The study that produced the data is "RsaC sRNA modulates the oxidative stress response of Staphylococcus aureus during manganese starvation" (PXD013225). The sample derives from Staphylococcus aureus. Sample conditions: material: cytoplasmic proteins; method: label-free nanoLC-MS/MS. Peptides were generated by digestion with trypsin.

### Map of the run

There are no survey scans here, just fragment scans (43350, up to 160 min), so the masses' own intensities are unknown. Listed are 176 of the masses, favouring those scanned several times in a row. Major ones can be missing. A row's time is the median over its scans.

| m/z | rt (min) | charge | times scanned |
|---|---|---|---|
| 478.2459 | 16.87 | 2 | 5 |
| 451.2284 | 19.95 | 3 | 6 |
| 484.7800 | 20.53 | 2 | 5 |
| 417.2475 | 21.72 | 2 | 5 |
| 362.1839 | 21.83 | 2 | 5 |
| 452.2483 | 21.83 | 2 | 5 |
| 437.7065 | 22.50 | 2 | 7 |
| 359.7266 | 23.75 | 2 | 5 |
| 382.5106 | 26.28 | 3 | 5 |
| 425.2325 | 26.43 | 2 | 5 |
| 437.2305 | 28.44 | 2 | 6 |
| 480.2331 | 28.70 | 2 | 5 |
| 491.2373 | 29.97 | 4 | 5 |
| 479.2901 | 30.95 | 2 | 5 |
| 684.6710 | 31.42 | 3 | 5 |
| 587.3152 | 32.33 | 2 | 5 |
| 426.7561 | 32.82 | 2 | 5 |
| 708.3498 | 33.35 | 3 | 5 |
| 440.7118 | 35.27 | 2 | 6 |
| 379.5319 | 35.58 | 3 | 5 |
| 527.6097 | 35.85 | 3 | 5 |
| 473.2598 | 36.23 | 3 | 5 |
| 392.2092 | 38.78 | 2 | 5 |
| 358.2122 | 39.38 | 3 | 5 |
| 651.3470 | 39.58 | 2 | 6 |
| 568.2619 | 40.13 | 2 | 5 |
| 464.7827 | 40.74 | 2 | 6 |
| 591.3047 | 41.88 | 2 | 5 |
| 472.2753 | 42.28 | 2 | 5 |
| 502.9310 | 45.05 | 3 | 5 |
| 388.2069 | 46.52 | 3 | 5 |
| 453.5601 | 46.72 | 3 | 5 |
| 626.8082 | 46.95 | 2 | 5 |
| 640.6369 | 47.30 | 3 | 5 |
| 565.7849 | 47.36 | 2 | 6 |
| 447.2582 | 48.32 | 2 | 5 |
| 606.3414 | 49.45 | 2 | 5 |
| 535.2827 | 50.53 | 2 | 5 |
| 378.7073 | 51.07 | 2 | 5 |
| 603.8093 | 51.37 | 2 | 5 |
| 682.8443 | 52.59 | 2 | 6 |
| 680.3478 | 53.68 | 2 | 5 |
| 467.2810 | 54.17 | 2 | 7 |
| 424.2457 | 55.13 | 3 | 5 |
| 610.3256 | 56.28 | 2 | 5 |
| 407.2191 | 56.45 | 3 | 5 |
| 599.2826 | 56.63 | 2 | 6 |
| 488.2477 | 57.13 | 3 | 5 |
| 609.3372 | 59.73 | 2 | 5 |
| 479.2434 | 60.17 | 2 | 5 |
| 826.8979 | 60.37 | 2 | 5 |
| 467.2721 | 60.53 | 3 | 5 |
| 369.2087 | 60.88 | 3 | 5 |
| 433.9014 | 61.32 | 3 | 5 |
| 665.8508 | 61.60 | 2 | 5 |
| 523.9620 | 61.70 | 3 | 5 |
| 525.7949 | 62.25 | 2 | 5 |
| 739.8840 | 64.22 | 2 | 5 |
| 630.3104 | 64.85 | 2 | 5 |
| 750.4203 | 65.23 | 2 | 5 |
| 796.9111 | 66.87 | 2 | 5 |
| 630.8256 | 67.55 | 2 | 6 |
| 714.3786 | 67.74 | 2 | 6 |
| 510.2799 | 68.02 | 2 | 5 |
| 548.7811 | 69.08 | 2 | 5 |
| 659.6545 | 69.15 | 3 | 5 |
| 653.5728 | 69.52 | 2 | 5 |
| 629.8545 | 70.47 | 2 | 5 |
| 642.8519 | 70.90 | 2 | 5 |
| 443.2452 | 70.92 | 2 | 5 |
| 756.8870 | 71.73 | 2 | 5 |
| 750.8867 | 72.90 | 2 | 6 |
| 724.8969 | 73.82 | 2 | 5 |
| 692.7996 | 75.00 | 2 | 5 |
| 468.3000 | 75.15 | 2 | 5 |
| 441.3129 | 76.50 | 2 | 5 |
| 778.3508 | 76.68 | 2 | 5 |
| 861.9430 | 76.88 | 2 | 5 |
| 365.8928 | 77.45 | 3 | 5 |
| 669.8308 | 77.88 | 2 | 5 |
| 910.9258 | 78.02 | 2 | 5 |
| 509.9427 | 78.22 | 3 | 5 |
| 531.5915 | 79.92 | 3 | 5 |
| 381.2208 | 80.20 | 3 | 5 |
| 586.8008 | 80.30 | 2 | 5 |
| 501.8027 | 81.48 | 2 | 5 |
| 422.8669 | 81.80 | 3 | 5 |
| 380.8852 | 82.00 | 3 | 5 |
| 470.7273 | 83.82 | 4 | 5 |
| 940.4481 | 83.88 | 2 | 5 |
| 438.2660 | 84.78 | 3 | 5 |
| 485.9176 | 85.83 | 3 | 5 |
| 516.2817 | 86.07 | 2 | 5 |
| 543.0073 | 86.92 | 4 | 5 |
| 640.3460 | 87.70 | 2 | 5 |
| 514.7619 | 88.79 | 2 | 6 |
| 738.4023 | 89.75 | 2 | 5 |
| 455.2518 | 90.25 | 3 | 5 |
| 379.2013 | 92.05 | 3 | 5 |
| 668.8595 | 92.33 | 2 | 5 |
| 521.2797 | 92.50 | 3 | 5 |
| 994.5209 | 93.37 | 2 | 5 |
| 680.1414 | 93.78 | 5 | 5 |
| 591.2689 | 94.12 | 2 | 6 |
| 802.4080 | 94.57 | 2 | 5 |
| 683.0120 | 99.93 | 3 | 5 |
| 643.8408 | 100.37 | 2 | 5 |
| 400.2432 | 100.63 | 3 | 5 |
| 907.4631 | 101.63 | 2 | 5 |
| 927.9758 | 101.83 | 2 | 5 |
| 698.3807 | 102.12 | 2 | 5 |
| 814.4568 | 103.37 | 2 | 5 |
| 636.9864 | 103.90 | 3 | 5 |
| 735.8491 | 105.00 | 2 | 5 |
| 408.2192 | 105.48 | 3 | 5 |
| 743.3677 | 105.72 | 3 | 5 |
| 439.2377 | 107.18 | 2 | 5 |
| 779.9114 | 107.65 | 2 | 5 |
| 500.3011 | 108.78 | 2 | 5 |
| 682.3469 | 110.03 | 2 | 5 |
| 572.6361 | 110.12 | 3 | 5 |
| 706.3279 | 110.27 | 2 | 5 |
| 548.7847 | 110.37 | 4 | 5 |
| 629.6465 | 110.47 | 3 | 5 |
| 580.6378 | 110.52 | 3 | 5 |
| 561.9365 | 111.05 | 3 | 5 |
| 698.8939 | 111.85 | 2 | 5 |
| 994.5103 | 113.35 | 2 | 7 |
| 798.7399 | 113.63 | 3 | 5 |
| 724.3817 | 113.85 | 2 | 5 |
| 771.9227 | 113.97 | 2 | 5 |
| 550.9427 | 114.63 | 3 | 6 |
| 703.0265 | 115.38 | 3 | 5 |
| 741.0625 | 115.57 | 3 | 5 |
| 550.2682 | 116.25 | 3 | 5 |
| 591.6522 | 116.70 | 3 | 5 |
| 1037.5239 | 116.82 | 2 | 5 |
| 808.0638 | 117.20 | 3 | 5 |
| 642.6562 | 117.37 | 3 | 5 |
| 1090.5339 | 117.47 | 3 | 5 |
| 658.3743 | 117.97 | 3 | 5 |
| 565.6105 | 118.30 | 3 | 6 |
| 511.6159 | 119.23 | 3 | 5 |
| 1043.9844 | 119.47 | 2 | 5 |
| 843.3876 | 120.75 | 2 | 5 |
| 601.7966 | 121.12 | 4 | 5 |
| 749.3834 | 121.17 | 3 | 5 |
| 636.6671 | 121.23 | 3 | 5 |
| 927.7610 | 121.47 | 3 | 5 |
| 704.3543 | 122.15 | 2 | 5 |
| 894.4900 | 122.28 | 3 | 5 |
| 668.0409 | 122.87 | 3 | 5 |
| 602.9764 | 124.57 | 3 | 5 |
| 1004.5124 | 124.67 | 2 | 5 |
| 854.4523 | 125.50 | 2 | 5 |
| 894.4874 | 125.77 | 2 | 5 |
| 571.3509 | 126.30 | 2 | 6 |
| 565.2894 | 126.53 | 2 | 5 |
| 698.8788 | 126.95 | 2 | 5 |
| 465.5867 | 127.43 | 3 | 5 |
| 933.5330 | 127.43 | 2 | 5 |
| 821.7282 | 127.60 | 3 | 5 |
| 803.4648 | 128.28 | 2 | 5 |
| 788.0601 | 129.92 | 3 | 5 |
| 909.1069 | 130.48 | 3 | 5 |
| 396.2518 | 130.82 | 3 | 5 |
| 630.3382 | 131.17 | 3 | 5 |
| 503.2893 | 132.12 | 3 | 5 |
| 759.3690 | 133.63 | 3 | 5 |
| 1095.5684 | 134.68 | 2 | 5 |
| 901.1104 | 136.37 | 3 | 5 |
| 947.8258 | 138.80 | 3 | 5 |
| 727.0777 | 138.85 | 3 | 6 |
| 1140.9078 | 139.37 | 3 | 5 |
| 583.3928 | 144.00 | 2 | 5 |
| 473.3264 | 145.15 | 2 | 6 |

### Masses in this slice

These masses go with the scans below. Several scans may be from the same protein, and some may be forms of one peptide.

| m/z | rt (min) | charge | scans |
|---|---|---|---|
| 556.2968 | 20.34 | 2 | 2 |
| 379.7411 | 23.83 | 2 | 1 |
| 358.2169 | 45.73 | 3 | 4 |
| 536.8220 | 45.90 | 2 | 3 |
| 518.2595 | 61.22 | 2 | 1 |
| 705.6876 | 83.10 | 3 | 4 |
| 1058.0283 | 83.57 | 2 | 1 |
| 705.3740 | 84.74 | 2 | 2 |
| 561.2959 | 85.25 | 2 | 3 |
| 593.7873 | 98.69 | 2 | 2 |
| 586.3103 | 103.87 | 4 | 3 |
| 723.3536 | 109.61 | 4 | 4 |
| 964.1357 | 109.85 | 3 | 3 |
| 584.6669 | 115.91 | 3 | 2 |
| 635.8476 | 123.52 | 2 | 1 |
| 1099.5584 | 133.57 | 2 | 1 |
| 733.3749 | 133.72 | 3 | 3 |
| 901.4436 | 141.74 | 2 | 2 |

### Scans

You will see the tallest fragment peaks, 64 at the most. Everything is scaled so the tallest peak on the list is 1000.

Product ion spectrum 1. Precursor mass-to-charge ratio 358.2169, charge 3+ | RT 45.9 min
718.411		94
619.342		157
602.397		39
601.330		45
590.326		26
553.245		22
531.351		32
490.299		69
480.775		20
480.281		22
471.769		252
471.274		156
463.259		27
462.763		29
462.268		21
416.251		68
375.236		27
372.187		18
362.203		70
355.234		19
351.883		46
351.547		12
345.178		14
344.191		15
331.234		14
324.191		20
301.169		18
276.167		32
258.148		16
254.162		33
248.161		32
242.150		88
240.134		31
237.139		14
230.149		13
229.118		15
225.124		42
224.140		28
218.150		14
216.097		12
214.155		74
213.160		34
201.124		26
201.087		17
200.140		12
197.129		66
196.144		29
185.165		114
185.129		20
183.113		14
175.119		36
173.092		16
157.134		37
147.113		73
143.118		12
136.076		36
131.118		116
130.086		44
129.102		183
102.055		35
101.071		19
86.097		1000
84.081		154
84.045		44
Interpreted peaks: 147.113 = y(1), 248.161 = y(2), 362.203 = y(3), 490.299 = y(4), 619.342 = y(5), 718.411 = y(6), 416.251 = y(7)++, 480.281 = y(8)++, 242.150 = b(2), 355.234 = b(3), 129.102 = y(1)-H2O, 130.086 = y(1)-NH3, 230.149 = y(2)-H2O, 344.191 = y(3)-H2O, 345.178 = y(3)-NH3, 173.092 = y(3)-NH3++, 237.139 = y(4)-NH3++, 601.330 = y(5)-H2O, 301.169 = y(5)-H2O++, 471.274 = y(8)-H2O++, 471.769 = y(8)-NH3++, 224.140 = b(2)-H2O, 225.124 = b(2)-NH3, 214.155 = a(2), 185.165 = LV-CO internal, 201.124 = VE-CO internal, 213.160 = LV internal, 216.097 = NT internal, 229.118 = VE internal, 372.187 = EKN internal, 84.045 = imm E-H2O, 84.081 = imm K-NH3, 86.097 = imm L/I, 101.071 = imm Q, 102.055 = imm E
Potential peptides:
1) LQLVEKNTK | 0.99

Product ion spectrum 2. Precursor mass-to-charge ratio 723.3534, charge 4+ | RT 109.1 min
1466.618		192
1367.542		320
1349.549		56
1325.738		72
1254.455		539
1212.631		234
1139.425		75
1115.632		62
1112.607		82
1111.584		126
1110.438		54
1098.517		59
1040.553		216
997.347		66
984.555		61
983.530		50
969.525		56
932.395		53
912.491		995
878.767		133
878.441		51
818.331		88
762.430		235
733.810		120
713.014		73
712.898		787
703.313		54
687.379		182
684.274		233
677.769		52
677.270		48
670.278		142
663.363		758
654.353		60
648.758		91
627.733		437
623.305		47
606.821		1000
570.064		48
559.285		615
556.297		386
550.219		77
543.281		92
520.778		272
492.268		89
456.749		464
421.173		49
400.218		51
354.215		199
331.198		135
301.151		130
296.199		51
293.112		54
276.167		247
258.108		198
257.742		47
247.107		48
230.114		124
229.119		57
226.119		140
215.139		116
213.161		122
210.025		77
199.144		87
Interpreted peaks: 276.167 = y(2), 559.285 = y(5), 687.379 = y(6), 912.491 = y(8), 456.749 = y(8)++, 983.530 = y(9), 492.268 = y(9)++, 1040.553 = y(10), 520.778 = y(10)++, 1111.584 = y(11), 556.297 = y(11)++, 1212.631 = y(12), 606.821 = y(12)++, 663.363 = y(13)++, 712.898 = y(14)++, 762.430 = y(15)++, 969.525 = y(19)++, 878.441 = y(24)+++, 258.108 = b(3), 421.173 = b(4), 550.219 = b(5), 1139.425 = b(10), 1254.455 = b(11), 627.733 = b(11)++, 1367.542 = b(12), 684.274 = b(12)++, 1466.618 = b(13), 733.810 = b(13)++, 654.353 = y(13)-H2O++, 230.114 = a(3), 199.144 = VV internal, 213.161 = LV internal, 215.139 = IT internal, 226.119 = PQ internal, 229.119 = DL internal, 293.112 = EY internal, 301.151 = TAGA internal, 354.215 = PQK internal
Potential peptides:
1) AGEYEDC(+57.02)KDADLVVITAGAPQKPGETR | 0.99

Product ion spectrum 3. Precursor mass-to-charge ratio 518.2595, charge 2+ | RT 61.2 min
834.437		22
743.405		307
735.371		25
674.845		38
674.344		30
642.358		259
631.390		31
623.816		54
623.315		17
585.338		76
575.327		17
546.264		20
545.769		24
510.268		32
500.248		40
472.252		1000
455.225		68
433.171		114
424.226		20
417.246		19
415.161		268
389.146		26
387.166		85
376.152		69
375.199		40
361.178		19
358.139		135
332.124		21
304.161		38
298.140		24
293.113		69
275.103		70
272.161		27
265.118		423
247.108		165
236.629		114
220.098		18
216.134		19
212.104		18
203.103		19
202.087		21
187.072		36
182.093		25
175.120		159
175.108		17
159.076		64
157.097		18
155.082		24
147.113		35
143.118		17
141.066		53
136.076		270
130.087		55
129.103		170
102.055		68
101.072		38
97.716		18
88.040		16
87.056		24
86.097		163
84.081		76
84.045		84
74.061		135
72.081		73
Interpreted peaks: 175.120 = y(1), 304.161 = y(2), 375.199 = y(3), 472.252 = y(4), 236.629 = y(4)++, 585.338 = y(5), 642.358 = y(6), 743.405 = y(7), 293.113 = b(2), 455.225 = y(4)-NH3, 275.103 = b(2)-H2O, 376.152 = b(3)-H2O, 433.171 = b(4)-H2O, 102.055 = a(1), 265.118 = a(2), 141.066 = TG-H2O internal, 159.076 = TG internal, 272.161 = TGL internal, 298.140 = PAE internal, 74.061 = imm T, 84.045 = imm E-H2O, 86.097 = imm L/I, 136.076 = imm Y
Potential peptides:
1) EYTGLPAER | 0.99

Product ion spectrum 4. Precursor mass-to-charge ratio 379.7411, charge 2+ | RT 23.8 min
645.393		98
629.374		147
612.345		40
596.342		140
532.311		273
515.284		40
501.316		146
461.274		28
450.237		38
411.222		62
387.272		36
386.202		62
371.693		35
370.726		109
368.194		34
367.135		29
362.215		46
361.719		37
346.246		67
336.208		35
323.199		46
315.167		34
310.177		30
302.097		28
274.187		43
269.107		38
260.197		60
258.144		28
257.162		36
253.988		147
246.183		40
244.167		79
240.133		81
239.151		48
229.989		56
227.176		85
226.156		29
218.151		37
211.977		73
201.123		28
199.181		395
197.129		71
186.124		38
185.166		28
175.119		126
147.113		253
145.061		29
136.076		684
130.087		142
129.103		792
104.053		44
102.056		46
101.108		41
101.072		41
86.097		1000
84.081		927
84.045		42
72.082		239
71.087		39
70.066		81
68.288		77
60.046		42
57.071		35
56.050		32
Interpreted peaks: 147.113 = y(1), 218.151 = y(2), 346.246 = y(3), 461.274 = y(4), 532.311 = y(5), 645.393 = y(6), 323.199 = y(6)++, 227.176 = b(2), 129.103 = y(1)-H2O, 130.087 = y(1)-NH3, 201.123 = y(2)-NH3, 515.284 = y(5)-NH3, 258.144 = y(5)-NH3++, 199.181 = a(2), 315.167 = ADK internal, 386.202 = ADKA internal, 84.081 = imm K-NH3, 86.097 = imm L/I, 101.108 = imm K
Potential peptides:
1) LLADKAK | 0.95

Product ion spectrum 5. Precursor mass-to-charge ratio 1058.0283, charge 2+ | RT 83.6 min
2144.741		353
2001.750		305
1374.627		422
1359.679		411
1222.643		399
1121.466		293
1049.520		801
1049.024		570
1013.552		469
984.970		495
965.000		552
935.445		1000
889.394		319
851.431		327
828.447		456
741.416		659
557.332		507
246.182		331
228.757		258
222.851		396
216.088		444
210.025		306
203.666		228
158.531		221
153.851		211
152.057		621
Interpreted peaks: 246.182 = y(2), 557.332 = y(5), 741.416 = y(7), 828.447 = y(8), 1222.643 = y(12), 1359.679 = y(13), 851.431 = y(16)++, 965.000 = y(18)++, 1374.627 = b(13), 935.445 = b(18)++, 984.970 = b(19)++, 1049.024 = prec-H2O++, 1049.520 = prec-NH3++
Potential peptides:
1) ADVQDLNHGTVHSPSPVDVK | 0.90

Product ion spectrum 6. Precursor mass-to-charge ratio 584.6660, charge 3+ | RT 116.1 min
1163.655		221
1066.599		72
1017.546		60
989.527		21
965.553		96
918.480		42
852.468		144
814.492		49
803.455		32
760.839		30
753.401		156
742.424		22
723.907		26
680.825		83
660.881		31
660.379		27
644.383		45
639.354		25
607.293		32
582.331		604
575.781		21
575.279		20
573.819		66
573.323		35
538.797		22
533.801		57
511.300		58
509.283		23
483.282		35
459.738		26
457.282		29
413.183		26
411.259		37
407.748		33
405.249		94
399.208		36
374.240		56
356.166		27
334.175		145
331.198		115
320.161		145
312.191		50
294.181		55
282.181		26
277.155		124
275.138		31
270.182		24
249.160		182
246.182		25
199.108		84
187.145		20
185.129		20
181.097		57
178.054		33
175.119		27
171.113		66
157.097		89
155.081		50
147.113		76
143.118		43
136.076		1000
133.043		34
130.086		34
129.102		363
Interpreted peaks: 147.113 = y(1), 246.182 = y(2), 374.240 = y(4), 511.300 = y(5), 639.354 = y(6), 753.401 = y(7), 852.468 = y(8), 965.553 = y(9), 483.282 = y(9)++, 1066.599 = y(10), 533.801 = y(10)++, 1163.655 = y(11), 582.331 = y(11)++, 660.379 = y(13)++, 157.097 = b(2), 320.161 = b(3), 130.086 = y(1)-NH3, 573.323 = y(11)-H2O++, 573.819 = y(11)-NH3++, 129.102 = a(2), 143.118 = LG-CO internal, 171.113 = LG internal, 181.097 = PT-H2O internal, 199.108 = PT internal, 249.160 = YL-CO internal, 270.182 = LGV internal, 277.155 = YL internal, 294.181 = PTL-H2O internal, 312.191 = PTL internal, 334.175 = YLG internal, 411.259 = VPTL internal, 136.076 = imm Y, 660.881 = y(13)++ 13C
Potential peptides:
1) GVYLGVPTLVNQHGAVK | 0.99

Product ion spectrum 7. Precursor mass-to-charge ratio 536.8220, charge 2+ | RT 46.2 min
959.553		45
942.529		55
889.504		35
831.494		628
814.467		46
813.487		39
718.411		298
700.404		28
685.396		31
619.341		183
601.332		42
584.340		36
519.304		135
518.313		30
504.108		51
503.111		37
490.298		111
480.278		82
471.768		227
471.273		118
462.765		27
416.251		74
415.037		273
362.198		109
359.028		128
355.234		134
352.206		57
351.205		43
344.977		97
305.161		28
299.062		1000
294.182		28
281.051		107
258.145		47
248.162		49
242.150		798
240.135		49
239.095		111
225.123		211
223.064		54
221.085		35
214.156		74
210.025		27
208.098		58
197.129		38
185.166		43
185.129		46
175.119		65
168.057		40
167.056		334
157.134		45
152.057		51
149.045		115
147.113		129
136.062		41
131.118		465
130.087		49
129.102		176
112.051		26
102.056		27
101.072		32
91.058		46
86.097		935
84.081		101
Same neutral mass as scan 1, at another charge and at about the same time. The peaks in common include scan 1's b(3), y(1), y(2), y(4), y(5), y(6), y(7)++ and y(8)++.
Interpreted peaks: 147.113 = y(1), 248.162 = y(2), 490.298 = y(4), 619.341 = y(5), 718.411 = y(6), 831.494 = y(7), 416.251 = y(7)++, 959.553 = y(8), 480.278 = y(8)++, 242.150 = b(2), 355.234 = b(3), 129.102 = y(1)-H2O, 130.087 = y(1)-NH3, 601.332 = y(5)-H2O, 700.404 = y(6)-H2O, 813.487 = y(7)-H2O, 814.467 = y(7)-NH3, 942.529 = y(8)-NH3, 471.273 = y(8)-H2O++, 471.768 = y(8)-NH3++, 225.123 = b(2)-NH3, 214.156 = a(2), 240.135 = EK-H2O internal, 258.145 = EK internal, 84.081 = imm K-NH3, 86.097 = imm L/I, 101.072 = imm Q, 102.056 = imm E
Potential peptides:
1) LQLVEKNTK | 0.99

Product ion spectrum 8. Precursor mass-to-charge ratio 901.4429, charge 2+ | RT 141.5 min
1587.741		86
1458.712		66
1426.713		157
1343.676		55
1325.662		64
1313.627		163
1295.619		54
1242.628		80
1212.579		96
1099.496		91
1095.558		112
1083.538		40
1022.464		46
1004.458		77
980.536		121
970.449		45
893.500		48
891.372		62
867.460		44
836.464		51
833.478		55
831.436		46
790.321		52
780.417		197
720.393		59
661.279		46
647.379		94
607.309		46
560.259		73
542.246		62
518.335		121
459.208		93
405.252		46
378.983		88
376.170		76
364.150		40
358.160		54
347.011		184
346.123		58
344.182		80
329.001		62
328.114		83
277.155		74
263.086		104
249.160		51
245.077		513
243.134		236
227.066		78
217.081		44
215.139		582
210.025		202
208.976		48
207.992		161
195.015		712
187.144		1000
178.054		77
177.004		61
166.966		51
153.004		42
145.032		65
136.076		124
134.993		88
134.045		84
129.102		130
Interpreted peaks: 134.045 = y(1), 263.086 = y(2), 376.170 = y(3), 780.417 = y(6), 893.500 = y(7), 980.536 = y(8), 1095.558 = y(9), 1242.628 = y(10), 1343.676 = y(11), 1458.712 = y(12), 1587.741 = y(13), 215.139 = b(2), 344.182 = b(3), 459.208 = b(4), 560.259 = b(5), 1022.464 = b(9), 1313.627 = b(11), 1426.713 = b(12), 245.077 = y(2)-H2O, 358.160 = y(3)-H2O, 1325.662 = y(11)-H2O, 542.246 = b(5)-H2O, 891.372 = b(8)-H2O, 1004.458 = b(9)-H2O, 1295.619 = b(11)-H2O, 187.144 = a(2), 217.081 = DT internal, 243.134 = LE internal, 249.160 = YL-CO internal, 277.155 = YL internal, 328.114 = EDT-H2O internal, 346.123 = EDT internal, 364.150 = DTF internal, 405.252 = IKY internal, 518.335 = IKYL internal, 136.076 = imm Y
Potential peptides:
1) TLEDTFDSIKYLLED | 0.99

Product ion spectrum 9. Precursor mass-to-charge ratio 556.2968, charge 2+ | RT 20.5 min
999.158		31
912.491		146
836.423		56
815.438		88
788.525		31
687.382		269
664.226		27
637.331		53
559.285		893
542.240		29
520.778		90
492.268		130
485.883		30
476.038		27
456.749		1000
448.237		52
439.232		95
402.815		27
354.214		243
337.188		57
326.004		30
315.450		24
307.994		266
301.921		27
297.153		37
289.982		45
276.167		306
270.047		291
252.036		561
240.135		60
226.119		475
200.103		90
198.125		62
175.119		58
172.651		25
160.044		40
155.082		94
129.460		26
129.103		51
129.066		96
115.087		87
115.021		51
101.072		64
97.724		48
Relative to scan 2, the neutral mass is about 1778.81 Da lighter. The peaks in common include scan 2's y(2), y(5), y(6), y(8), y(8)++, y(9)++ and y(10)++.
Interpreted peaks: 175.119 = y(1), 276.167 = y(2), 559.285 = y(5), 687.382 = y(6), 815.438 = y(7), 912.491 = y(8), 456.749 = y(8)++, 492.268 = y(9)++, 520.778 = y(10)++, 129.066 = b(2), 200.103 = b(3), 297.153 = b(4), 836.423 = b(9), 448.237 = y(8)-NH3++, 101.072 = a(2), 155.082 = PG internal, 198.125 = PQ-CO internal, 226.119 = PQ internal, 354.214 = PQK internal, 637.331 = PQKPGE internal
Potential peptides:
1) AGAPQKPGETR | 0.99

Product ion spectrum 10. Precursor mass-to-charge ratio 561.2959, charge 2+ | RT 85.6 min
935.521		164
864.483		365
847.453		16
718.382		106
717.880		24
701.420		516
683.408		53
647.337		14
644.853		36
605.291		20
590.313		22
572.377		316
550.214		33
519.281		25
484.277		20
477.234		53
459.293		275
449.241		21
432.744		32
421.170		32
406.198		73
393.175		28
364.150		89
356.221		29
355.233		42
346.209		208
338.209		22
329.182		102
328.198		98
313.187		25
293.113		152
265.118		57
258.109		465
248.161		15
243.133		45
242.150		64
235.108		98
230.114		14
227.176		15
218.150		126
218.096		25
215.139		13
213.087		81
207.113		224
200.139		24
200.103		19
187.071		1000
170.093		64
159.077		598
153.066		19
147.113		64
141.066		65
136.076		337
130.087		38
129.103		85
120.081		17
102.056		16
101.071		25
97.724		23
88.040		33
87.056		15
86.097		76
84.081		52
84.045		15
Interpreted peaks: 147.113 = y(1), 218.150 = y(2), 346.209 = y(3), 459.293 = y(4), 572.377 = y(5), 701.420 = y(6), 864.483 = y(7), 432.744 = y(7)++, 935.521 = y(8), 187.071 = b(2), 258.109 = b(3), 421.170 = b(4), 550.214 = b(5), 129.103 = y(1)-H2O, 130.087 = y(1)-NH3, 200.139 = y(2)-H2O, 328.198 = y(3)-H2O, 329.182 = y(3)-NH3, 683.408 = y(6)-H2O, 847.453 = y(7)-NH3, 88.040 = a(1), 159.077 = a(2), 230.114 = a(3), 393.175 = a(4), 200.103 = QA internal, 207.113 = AY-CO internal, 215.139 = EI-CO internal, 227.176 = II internal, 235.108 = AY internal, 242.150 = IQ internal, 243.133 = EI internal, 265.118 = YE-CO internal, 293.113 = YE internal, 313.187 = IQA internal, 355.233 = IIQ internal, 364.150 = AYE internal, 406.198 = YEI internal, 477.234 = AYEI internal, 484.277 = EIIQ internal, 519.281 = YEII internal, 84.045 = imm E-H2O, 84.081 = imm K-NH3, 86.097 = imm L/I, 101.071 = imm Q, 102.056 = imm E, 136.076 = imm Y
Potential peptides:
1) DAAYEIIQAK | 0.99

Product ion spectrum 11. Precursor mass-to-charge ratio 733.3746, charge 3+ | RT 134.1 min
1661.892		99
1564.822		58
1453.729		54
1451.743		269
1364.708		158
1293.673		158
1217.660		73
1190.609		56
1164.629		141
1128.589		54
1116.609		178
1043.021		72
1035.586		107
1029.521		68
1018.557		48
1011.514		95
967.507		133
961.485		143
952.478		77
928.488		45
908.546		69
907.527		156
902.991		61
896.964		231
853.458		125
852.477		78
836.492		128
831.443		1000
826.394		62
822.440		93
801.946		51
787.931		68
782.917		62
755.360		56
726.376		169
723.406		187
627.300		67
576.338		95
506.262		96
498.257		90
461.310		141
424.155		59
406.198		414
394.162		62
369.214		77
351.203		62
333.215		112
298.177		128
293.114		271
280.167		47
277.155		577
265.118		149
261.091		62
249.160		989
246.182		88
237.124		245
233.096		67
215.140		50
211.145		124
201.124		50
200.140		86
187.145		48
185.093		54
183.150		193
Interpreted peaks: 246.182 = y(2), 333.215 = y(3), 461.310 = y(4), 576.338 = y(5), 723.406 = y(6), 836.492 = y(7), 907.527 = y(8), 1035.586 = y(9), 1164.629 = y(10), 1293.673 = y(11), 1364.708 = y(12), 1451.743 = y(13), 726.376 = y(13)++, 1564.822 = y(14), 782.917 = y(14)++, 1661.892 = y(15), 831.443 = y(15)++, 896.964 = y(16)++, 961.485 = y(17)++, 1043.021 = y(18)++, 277.155 = b(2), 406.198 = b(3), 1018.557 = y(9)-NH3, 822.440 = y(15)-H2O++, 952.478 = y(17)-H2O++, 249.160 = a(2), 183.150 = PL-CO internal, 201.124 = LS internal, 211.145 = PL internal, 233.096 = EM-CO internal, 261.091 = EM internal, 265.118 = YE-CO internal, 280.167 = PLS-H2O internal, 293.114 = YE internal, 298.177 = PLS internal, 369.214 = PLSA internal, 424.155 = YEM internal, 498.257 = PLSAE internal, 627.300 = PLSAEE internal
Potential peptides:
1) IYEMPLSAEEQALFDKSVK | 0.99

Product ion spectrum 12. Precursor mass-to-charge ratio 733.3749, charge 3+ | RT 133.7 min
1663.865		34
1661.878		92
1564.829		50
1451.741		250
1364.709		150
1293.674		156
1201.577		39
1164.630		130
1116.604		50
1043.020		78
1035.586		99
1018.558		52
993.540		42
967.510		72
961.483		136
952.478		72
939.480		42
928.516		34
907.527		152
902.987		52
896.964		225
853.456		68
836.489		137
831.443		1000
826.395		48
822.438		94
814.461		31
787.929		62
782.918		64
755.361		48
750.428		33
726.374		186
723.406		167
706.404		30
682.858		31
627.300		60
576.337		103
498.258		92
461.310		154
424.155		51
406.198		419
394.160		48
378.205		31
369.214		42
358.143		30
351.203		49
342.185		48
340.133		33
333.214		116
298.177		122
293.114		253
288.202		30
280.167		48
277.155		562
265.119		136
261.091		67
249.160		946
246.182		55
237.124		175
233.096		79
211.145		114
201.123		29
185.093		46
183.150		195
Same precursor as scan 11 and at about the same time. Recurring here: scan 11's y(13)++, y(14), y(14)++, y(15), y(15)++, y(16)++, y(17)++ and y(18)++.
Interpreted peaks: 246.182 = y(2), 333.214 = y(3), 461.310 = y(4), 576.337 = y(5), 723.406 = y(6), 836.489 = y(7), 907.527 = y(8), 1035.586 = y(9), 1164.630 = y(10), 1293.674 = y(11), 1364.709 = y(12), 682.858 = y(12)++, 1451.741 = y(13), 726.374 = y(13)++, 1564.829 = y(14), 782.918 = y(14)++, 1661.878 = y(15), 831.443 = y(15)++, 896.964 = y(16)++, 961.483 = y(17)++, 1043.020 = y(18)++, 277.155 = b(2), 406.198 = b(3), 1018.558 = y(9)-NH3, 822.438 = y(15)-H2O++, 952.478 = y(17)-H2O++, 249.160 = a(2), 378.205 = a(3), 183.150 = PL-CO internal, 201.123 = LS internal, 211.145 = PL internal, 233.096 = EM-CO internal, 261.091 = EM internal, 265.119 = YE-CO internal, 280.167 = PLS-H2O internal, 293.114 = YE internal, 298.177 = PLS internal, 340.133 = EMP-H2O internal, 342.185 = MPL internal, 358.143 = EMP internal, 369.214 = PLSA internal, 424.155 = YEM internal, 498.258 = PLSAE internal, 627.300 = PLSAEE internal
Potential peptides:
1) IYEMPLSAEEQALFDKSVK | 0.99

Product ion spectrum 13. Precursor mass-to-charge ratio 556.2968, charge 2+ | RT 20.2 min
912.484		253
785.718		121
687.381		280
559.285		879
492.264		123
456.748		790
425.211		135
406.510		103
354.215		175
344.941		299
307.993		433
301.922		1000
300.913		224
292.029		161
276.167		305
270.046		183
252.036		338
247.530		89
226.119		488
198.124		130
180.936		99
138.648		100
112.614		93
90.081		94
The same precursor as scan 9 and at about the same time. Recurring here: scan 9's y(2), y(5), y(6), y(8), y(8)++ and y(9)++.
Interpreted peaks: 276.167 = y(2), 559.285 = y(5), 687.381 = y(6), 912.484 = y(8), 456.748 = y(8)++, 492.264 = y(9)++, 425.211 = b(5), 198.124 = PQ-CO internal, 226.119 = PQ internal, 354.215 = PQK internal
Potential peptides:
1) AGAPQKPGETR | 0.99

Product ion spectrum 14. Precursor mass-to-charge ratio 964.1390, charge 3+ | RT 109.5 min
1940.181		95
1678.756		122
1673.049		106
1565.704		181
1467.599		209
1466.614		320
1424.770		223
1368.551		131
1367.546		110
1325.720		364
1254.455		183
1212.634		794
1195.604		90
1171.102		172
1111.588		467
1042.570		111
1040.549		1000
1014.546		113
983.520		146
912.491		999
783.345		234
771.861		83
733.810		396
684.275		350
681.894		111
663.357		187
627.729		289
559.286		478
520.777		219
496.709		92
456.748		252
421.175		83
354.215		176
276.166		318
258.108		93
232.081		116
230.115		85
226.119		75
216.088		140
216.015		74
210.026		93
Same neutral mass as scan 2, in a different charge state and at about the same time. Recurring here: scan 2's y(8), y(8)++, y(9), y(10), y(10)++, y(11), y(12) and y(13)++.
Interpreted peaks: 276.166 = y(2), 559.286 = y(5), 912.491 = y(8), 456.748 = y(8)++, 983.520 = y(9), 1040.549 = y(10), 520.777 = y(10)++, 1111.588 = y(11), 1212.634 = y(12), 1325.720 = y(13), 663.357 = y(13)++, 1424.770 = y(14), 1171.102 = y(22)++, 258.108 = b(3), 421.175 = b(4), 1254.455 = b(11), 627.729 = b(11)++, 1367.546 = b(12), 684.275 = b(12)++, 1466.614 = b(13), 733.810 = b(13)++, 1565.704 = b(14), 783.345 = b(14)++, 1678.756 = b(15), 1195.604 = y(12)-NH3, 230.115 = a(3), 226.119 = PQ internal, 354.215 = PQK internal, 1368.551 = b(12) 13C
Potential peptides:
1) AGEYEDC(+57.02)KDADLVVITAGAPQKPGETR | 0.99

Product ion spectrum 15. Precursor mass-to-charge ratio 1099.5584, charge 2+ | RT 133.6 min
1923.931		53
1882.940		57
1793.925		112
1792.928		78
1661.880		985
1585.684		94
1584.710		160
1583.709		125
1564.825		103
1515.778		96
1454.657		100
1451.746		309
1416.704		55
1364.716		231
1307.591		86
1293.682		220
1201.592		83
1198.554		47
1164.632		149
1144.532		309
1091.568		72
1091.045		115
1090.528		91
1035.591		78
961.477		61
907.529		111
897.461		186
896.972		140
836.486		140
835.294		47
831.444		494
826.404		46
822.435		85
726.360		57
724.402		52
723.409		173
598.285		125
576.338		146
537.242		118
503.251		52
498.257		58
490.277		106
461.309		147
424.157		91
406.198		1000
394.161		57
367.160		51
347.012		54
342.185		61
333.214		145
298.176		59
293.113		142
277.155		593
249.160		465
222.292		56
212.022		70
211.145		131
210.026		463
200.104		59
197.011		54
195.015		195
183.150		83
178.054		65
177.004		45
The same neutral mass as scan 11, in a different charge state. Shared peaks include that scan's y(11), y(12), y(13), y(14), y(15), y(15)++, y(16)++ and y(17)++.
Interpreted peaks: 333.214 = y(3), 461.309 = y(4), 576.338 = y(5), 723.409 = y(6), 836.486 = y(7), 907.529 = y(8), 1035.591 = y(9), 1164.632 = y(10), 1293.682 = y(11), 1364.716 = y(12), 1451.746 = y(13), 1564.825 = y(14), 1661.880 = y(15), 831.444 = y(15)++, 1792.928 = y(16), 896.972 = y(16)++, 961.477 = y(17)++, 277.155 = b(2), 406.198 = b(3), 537.242 = b(4), 822.435 = y(15)-H2O++, 249.160 = a(2), 1091.045 = prec-NH3++, 183.150 = PL-CO internal, 200.104 = QA internal, 211.145 = PL internal, 293.113 = YE internal, 298.176 = PLS internal, 342.185 = MPL internal, 424.157 = YEM internal, 498.257 = PLSAE internal, 1793.925 = y(16) 13C
Potential peptides:
1) IYEMPLSAEEQALFDKSVK | 0.99

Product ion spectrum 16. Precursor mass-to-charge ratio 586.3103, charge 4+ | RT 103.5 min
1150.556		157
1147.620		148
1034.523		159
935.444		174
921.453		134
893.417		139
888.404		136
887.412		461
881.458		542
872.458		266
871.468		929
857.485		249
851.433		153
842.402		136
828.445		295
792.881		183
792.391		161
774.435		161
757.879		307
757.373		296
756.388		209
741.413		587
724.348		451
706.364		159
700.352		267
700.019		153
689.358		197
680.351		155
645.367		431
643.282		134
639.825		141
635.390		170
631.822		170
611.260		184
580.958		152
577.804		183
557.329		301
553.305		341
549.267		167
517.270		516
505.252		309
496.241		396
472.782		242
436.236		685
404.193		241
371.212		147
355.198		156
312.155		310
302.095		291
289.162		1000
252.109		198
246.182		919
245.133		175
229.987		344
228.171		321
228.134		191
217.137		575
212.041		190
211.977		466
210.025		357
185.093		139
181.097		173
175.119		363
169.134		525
Compared with scan 5, this peptide measures about 227.17 Da heavier. The peaks in common include scan 5's y(2), y(5), y(7), y(8) and y(16)++.
Interpreted peaks: 246.182 = y(2), 557.329 = y(5), 741.413 = y(7), 371.212 = y(7)++, 828.445 = y(8), 680.351 = y(13)++, 851.433 = y(16)++, 228.171 = b(2), 756.388 = b(7), 639.825 = b(12)++, 689.358 = b(13)++, 1147.620 = y(11)-H2O, 312.155 = PVD internal, 496.241 = PSPVD internal
Potential peptides:
1) VKADVQDLNHGTVHSPSPVDVK | 0.90
Apparently also in the isolation window: LMNHDLYPEKIDNR, charge 3, m/z 586.63; its peaks: 175.119 = y(1), 245.133 = b(2), 289.162 = y(2), 517.270 = y(4), 611.260 = b(5), 645.367 = y(5), 724.348 = b(6), 871.468 = y(7), 887.412 = b(7), 1034.523 = y(8)

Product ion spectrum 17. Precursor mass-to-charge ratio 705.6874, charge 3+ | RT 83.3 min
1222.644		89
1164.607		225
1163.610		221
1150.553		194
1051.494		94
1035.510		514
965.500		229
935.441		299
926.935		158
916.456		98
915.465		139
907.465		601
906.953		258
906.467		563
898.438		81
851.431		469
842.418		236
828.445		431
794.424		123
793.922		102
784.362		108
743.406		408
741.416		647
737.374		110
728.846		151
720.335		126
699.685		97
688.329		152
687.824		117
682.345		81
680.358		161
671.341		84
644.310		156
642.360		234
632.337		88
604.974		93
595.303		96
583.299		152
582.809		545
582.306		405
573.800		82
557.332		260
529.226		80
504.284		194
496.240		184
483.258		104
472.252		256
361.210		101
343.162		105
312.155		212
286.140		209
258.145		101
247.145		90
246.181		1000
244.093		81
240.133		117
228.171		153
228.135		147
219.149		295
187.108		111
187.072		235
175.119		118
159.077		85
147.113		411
The same neutral mass as scan 5, in a different charge state and at about the same time. The peaks in common include that scan's b(18)++, y(2), y(5), y(7), y(8), y(12) and y(16)++.
Interpreted peaks: 147.113 = y(1), 246.181 = y(2), 361.210 = y(3), 557.332 = y(5), 741.416 = y(7), 828.445 = y(8), 965.500 = y(9), 483.258 = y(9)++, 1222.644 = y(12), 680.358 = y(13)++, 737.374 = y(14)++, 793.922 = y(15)++, 851.431 = y(16)++, 915.465 = y(17)++, 187.072 = b(2), 286.140 = b(3), 529.226 = b(5), 1051.494 = b(10), 1150.553 = b(11), 644.310 = b(12)++, 687.824 = b(13)++, 935.441 = b(18)++, 228.171 = y(2)-H2O, 671.341 = y(13)-H2O++, 842.418 = y(16)-H2O++, 906.467 = y(17)-H2O++, 906.953 = y(17)-NH3++, 926.935 = b(18)-NH3++, 159.077 = a(2), 258.145 = a(3), 699.685 = prec-H2O+++, 228.135 = VQ internal, 244.093 = QD internal, 312.155 = PVD internal, 343.162 = DVQ internal, 496.240 = PSPVD internal, 688.329 = b(13)++ 13C, 794.424 = y(15)++ 13C
Potential peptides:
1) ADVQDLNHGTVHSPSPVDVK | 0.99

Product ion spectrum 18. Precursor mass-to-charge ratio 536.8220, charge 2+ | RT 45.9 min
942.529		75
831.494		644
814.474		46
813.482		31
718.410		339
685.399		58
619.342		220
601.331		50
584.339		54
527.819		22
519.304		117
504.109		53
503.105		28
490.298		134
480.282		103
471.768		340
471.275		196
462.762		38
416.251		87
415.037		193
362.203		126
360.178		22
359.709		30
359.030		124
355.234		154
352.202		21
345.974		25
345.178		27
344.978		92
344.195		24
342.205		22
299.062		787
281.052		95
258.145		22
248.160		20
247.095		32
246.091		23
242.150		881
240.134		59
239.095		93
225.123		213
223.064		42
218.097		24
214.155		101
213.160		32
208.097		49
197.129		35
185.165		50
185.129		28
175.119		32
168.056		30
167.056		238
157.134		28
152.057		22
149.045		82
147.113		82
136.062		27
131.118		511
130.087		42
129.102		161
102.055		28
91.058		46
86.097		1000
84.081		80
The same precursor as scan 7 and at about the same time. The peaks in common include that scan's y(1), y(2), y(4), y(5), y(6), y(7), y(7)++ and y(8)++.
Interpreted peaks: 147.113 = y(1), 248.160 = y(2), 362.203 = y(3), 490.298 = y(4), 619.342 = y(5), 718.410 = y(6), 359.709 = y(6)++, 831.494 = y(7), 416.251 = y(7)++, 480.282 = y(8)++, 242.150 = b(2), 355.234 = b(3), 129.102 = y(1)-H2O, 130.087 = y(1)-NH3, 344.195 = y(3)-H2O, 345.178 = y(3)-NH3, 601.331 = y(5)-H2O, 813.482 = y(7)-H2O, 814.474 = y(7)-NH3, 942.529 = y(8)-NH3, 471.275 = y(8)-H2O++, 471.768 = y(8)-NH3++, 225.123 = b(2)-NH3, 214.155 = a(2), 527.819 = prec-H2O++, 185.165 = LV-CO internal, 213.160 = LV internal, 240.134 = EK-H2O internal, 258.145 = EK internal, 342.205 = LVE internal, 84.081 = imm K-NH3, 86.097 = imm L/I, 102.055 = imm E
Potential peptides:
1) LQLVEKNTK | 0.99

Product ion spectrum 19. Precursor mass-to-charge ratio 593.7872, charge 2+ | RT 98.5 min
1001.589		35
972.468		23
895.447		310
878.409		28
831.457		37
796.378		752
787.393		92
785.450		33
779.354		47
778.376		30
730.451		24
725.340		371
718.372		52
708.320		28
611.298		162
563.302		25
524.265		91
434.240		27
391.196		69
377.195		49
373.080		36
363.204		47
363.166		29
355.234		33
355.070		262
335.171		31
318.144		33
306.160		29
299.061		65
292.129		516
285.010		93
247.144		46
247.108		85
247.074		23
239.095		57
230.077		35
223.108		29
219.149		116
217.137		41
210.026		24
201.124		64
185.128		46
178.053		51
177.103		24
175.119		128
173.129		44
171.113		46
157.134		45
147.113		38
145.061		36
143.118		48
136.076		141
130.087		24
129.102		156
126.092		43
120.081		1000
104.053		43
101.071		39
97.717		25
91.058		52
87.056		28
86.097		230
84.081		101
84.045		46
Interpreted peaks: 175.119 = y(1), 306.160 = y(2), 377.195 = y(3), 524.265 = y(4), 611.298 = y(5), 725.340 = y(6), 796.378 = y(7), 895.447 = y(8), 145.061 = b(2), 292.129 = b(3), 391.196 = b(4), 708.320 = y(6)-NH3, 779.354 = y(7)-NH3, 363.204 = a(4), 143.118 = VA-CO internal, 171.113 = VA internal, 219.149 = FV-CO internal, 247.144 = FV internal, 87.056 = imm N, 104.053 = imm M, 120.081 = imm F
Potential peptides:
1) SGFVANSFAMR | 0.99

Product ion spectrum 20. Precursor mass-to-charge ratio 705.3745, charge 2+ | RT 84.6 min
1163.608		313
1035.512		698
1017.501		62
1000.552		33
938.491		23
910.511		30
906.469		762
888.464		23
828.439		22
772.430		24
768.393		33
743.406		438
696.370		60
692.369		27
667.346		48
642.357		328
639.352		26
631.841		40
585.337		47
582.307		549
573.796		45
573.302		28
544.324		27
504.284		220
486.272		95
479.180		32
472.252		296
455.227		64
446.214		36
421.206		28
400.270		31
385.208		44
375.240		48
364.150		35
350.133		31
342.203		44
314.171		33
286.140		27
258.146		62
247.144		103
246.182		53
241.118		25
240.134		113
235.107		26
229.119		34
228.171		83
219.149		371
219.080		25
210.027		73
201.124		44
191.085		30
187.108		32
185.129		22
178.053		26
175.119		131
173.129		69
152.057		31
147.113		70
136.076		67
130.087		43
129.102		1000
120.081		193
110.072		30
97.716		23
Relative to scan 3, this peptide measures about 374.23 Da heavier. Shared peaks include scan 3's y(1), y(4), y(5), y(6) and y(7). Shifted by that mass: that scan's b(2) to 667.346 (b(5) here).
Interpreted peaks: 175.119 = y(1), 472.252 = y(4), 585.337 = y(5), 642.357 = y(6), 743.406 = y(7), 906.469 = y(8), 1035.512 = y(9), 1163.608 = y(10), 582.307 = y(10)++, 631.841 = y(11)++, 247.144 = b(2), 375.240 = b(3), 504.284 = b(4), 667.346 = b(5), 768.393 = b(6), 938.491 = b(8), 455.227 = y(4)-NH3, 888.464 = y(8)-H2O, 1017.501 = y(9)-H2O, 573.302 = y(10)-H2O++, 573.796 = y(10)-NH3++, 486.272 = b(4)-H2O, 219.149 = a(2), 639.352 = a(5), 696.370 = prec-H2O++, 228.171 = VK internal, 240.134 = KE-H2O internal, 258.146 = KE internal, 421.206 = KEY internal, 120.081 = imm F, 136.076 = imm Y
Potential peptides:
1) FVKEYTGLPAER | 0.99

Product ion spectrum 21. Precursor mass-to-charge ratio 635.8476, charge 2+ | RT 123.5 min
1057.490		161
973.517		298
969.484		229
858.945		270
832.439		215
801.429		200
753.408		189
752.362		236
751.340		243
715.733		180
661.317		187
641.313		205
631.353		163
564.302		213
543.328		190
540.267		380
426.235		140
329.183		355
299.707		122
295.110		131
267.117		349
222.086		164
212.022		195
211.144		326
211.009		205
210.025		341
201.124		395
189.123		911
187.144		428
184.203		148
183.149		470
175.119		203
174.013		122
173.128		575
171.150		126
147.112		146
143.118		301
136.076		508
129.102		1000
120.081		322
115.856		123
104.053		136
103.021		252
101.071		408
Interpreted peaks: no ion series assigned
Potential peptides: no reliable match

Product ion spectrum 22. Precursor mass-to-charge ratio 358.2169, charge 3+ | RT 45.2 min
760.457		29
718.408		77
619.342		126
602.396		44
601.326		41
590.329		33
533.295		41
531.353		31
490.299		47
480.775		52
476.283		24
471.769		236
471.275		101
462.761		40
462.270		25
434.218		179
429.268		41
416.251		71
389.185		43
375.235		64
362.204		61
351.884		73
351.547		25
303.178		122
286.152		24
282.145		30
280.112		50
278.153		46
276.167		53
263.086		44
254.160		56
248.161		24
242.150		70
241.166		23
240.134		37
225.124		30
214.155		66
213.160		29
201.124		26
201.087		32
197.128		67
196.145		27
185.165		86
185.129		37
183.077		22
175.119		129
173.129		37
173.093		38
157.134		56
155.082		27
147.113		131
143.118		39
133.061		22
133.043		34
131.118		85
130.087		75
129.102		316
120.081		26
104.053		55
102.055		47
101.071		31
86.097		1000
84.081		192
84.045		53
Same precursor as scan 1. Shared peaks include scan 1's b(2), y(1), y(2), y(3), y(4), y(5), y(6) and y(7)++.
Interpreted peaks: 147.113 = y(1), 248.161 = y(2), 362.204 = y(3), 490.299 = y(4), 619.342 = y(5), 718.408 = y(6), 416.251 = y(7)++, 242.150 = b(2), 129.102 = y(1)-H2O, 130.087 = y(1)-NH3, 173.093 = y(3)-NH3++, 601.326 = y(5)-H2O, 471.275 = y(8)-H2O++, 471.769 = y(8)-NH3++, 225.124 = b(2)-NH3, 214.155 = a(2), 185.165 = LV-CO internal, 213.160 = LV internal, 84.045 = imm E-H2O, 84.081 = imm K-NH3, 86.097 = imm L/I, 101.071 = imm Q, 102.055 = imm E
Potential peptides:
1) LQLVEKNTK | 0.99

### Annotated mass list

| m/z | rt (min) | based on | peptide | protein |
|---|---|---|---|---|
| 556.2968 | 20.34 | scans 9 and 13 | AGAPQKPGETR | ldh2 |
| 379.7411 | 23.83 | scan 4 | LLADKAK | SIS domain-containing protein (A0A0H3JQQ4) |
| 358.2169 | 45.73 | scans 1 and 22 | LQLVEKNTK | ldh2 |
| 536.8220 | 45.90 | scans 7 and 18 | LQLVEKNTK | ldh2 |
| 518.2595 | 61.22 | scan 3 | EYTGLPAER | ldh2 |
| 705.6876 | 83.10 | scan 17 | ADVQDLNHGTVHSPSPVDVK | ldh2 |
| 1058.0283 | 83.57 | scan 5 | ADVQDLNHGTVHSPSPVDVK | ldh2 |
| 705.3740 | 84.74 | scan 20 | FVKEYTGLPAER | ldh2 |
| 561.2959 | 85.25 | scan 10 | DAAYEIIQAK | ldh2 |
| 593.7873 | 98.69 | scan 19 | SGFVANSFAMR | SIS domain-containing protein (A0A0H3JQQ4) |
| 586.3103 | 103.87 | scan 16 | VKADVQDLNHGTVHSPSPVDVK | ldh2 |
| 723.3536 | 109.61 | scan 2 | AGEYEDC(+57.02)KDADLVVITAGAPQKPGETR | ldh2 |
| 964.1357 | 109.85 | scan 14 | AGEYEDC(+57.02)KDADLVVITAGAPQKPGETR | ldh2 |
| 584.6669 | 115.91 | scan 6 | GVYLGVPTLVNQHGAVK | ldh2 |
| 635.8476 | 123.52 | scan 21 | no label | - |
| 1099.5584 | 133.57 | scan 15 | IYEMPLSAEEQALFDKSVK | ldh2 |
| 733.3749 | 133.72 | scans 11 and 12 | IYEMPLSAEEQALFDKSVK | ldh2 |
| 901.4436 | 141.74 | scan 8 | TLEDTFDSIKYLLED | a variant or close relative of ldh2 |

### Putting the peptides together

- Scans 1, 2, 3, 5, 6, 7, 8, 9, 10, 11, 12, 13, 14, 15, 16, 17, 18, 20 and 22: 11 peptides of L-lactate dehydrogenase 2 (ldh2, P65258) or of its close relatives.
- Scans 4 and 19: 2 peptides of SIS domain-containing protein (SAV0571, A0A0H3JQQ4). These scans cover residues 47-57 and 96-102 of its 182 residues.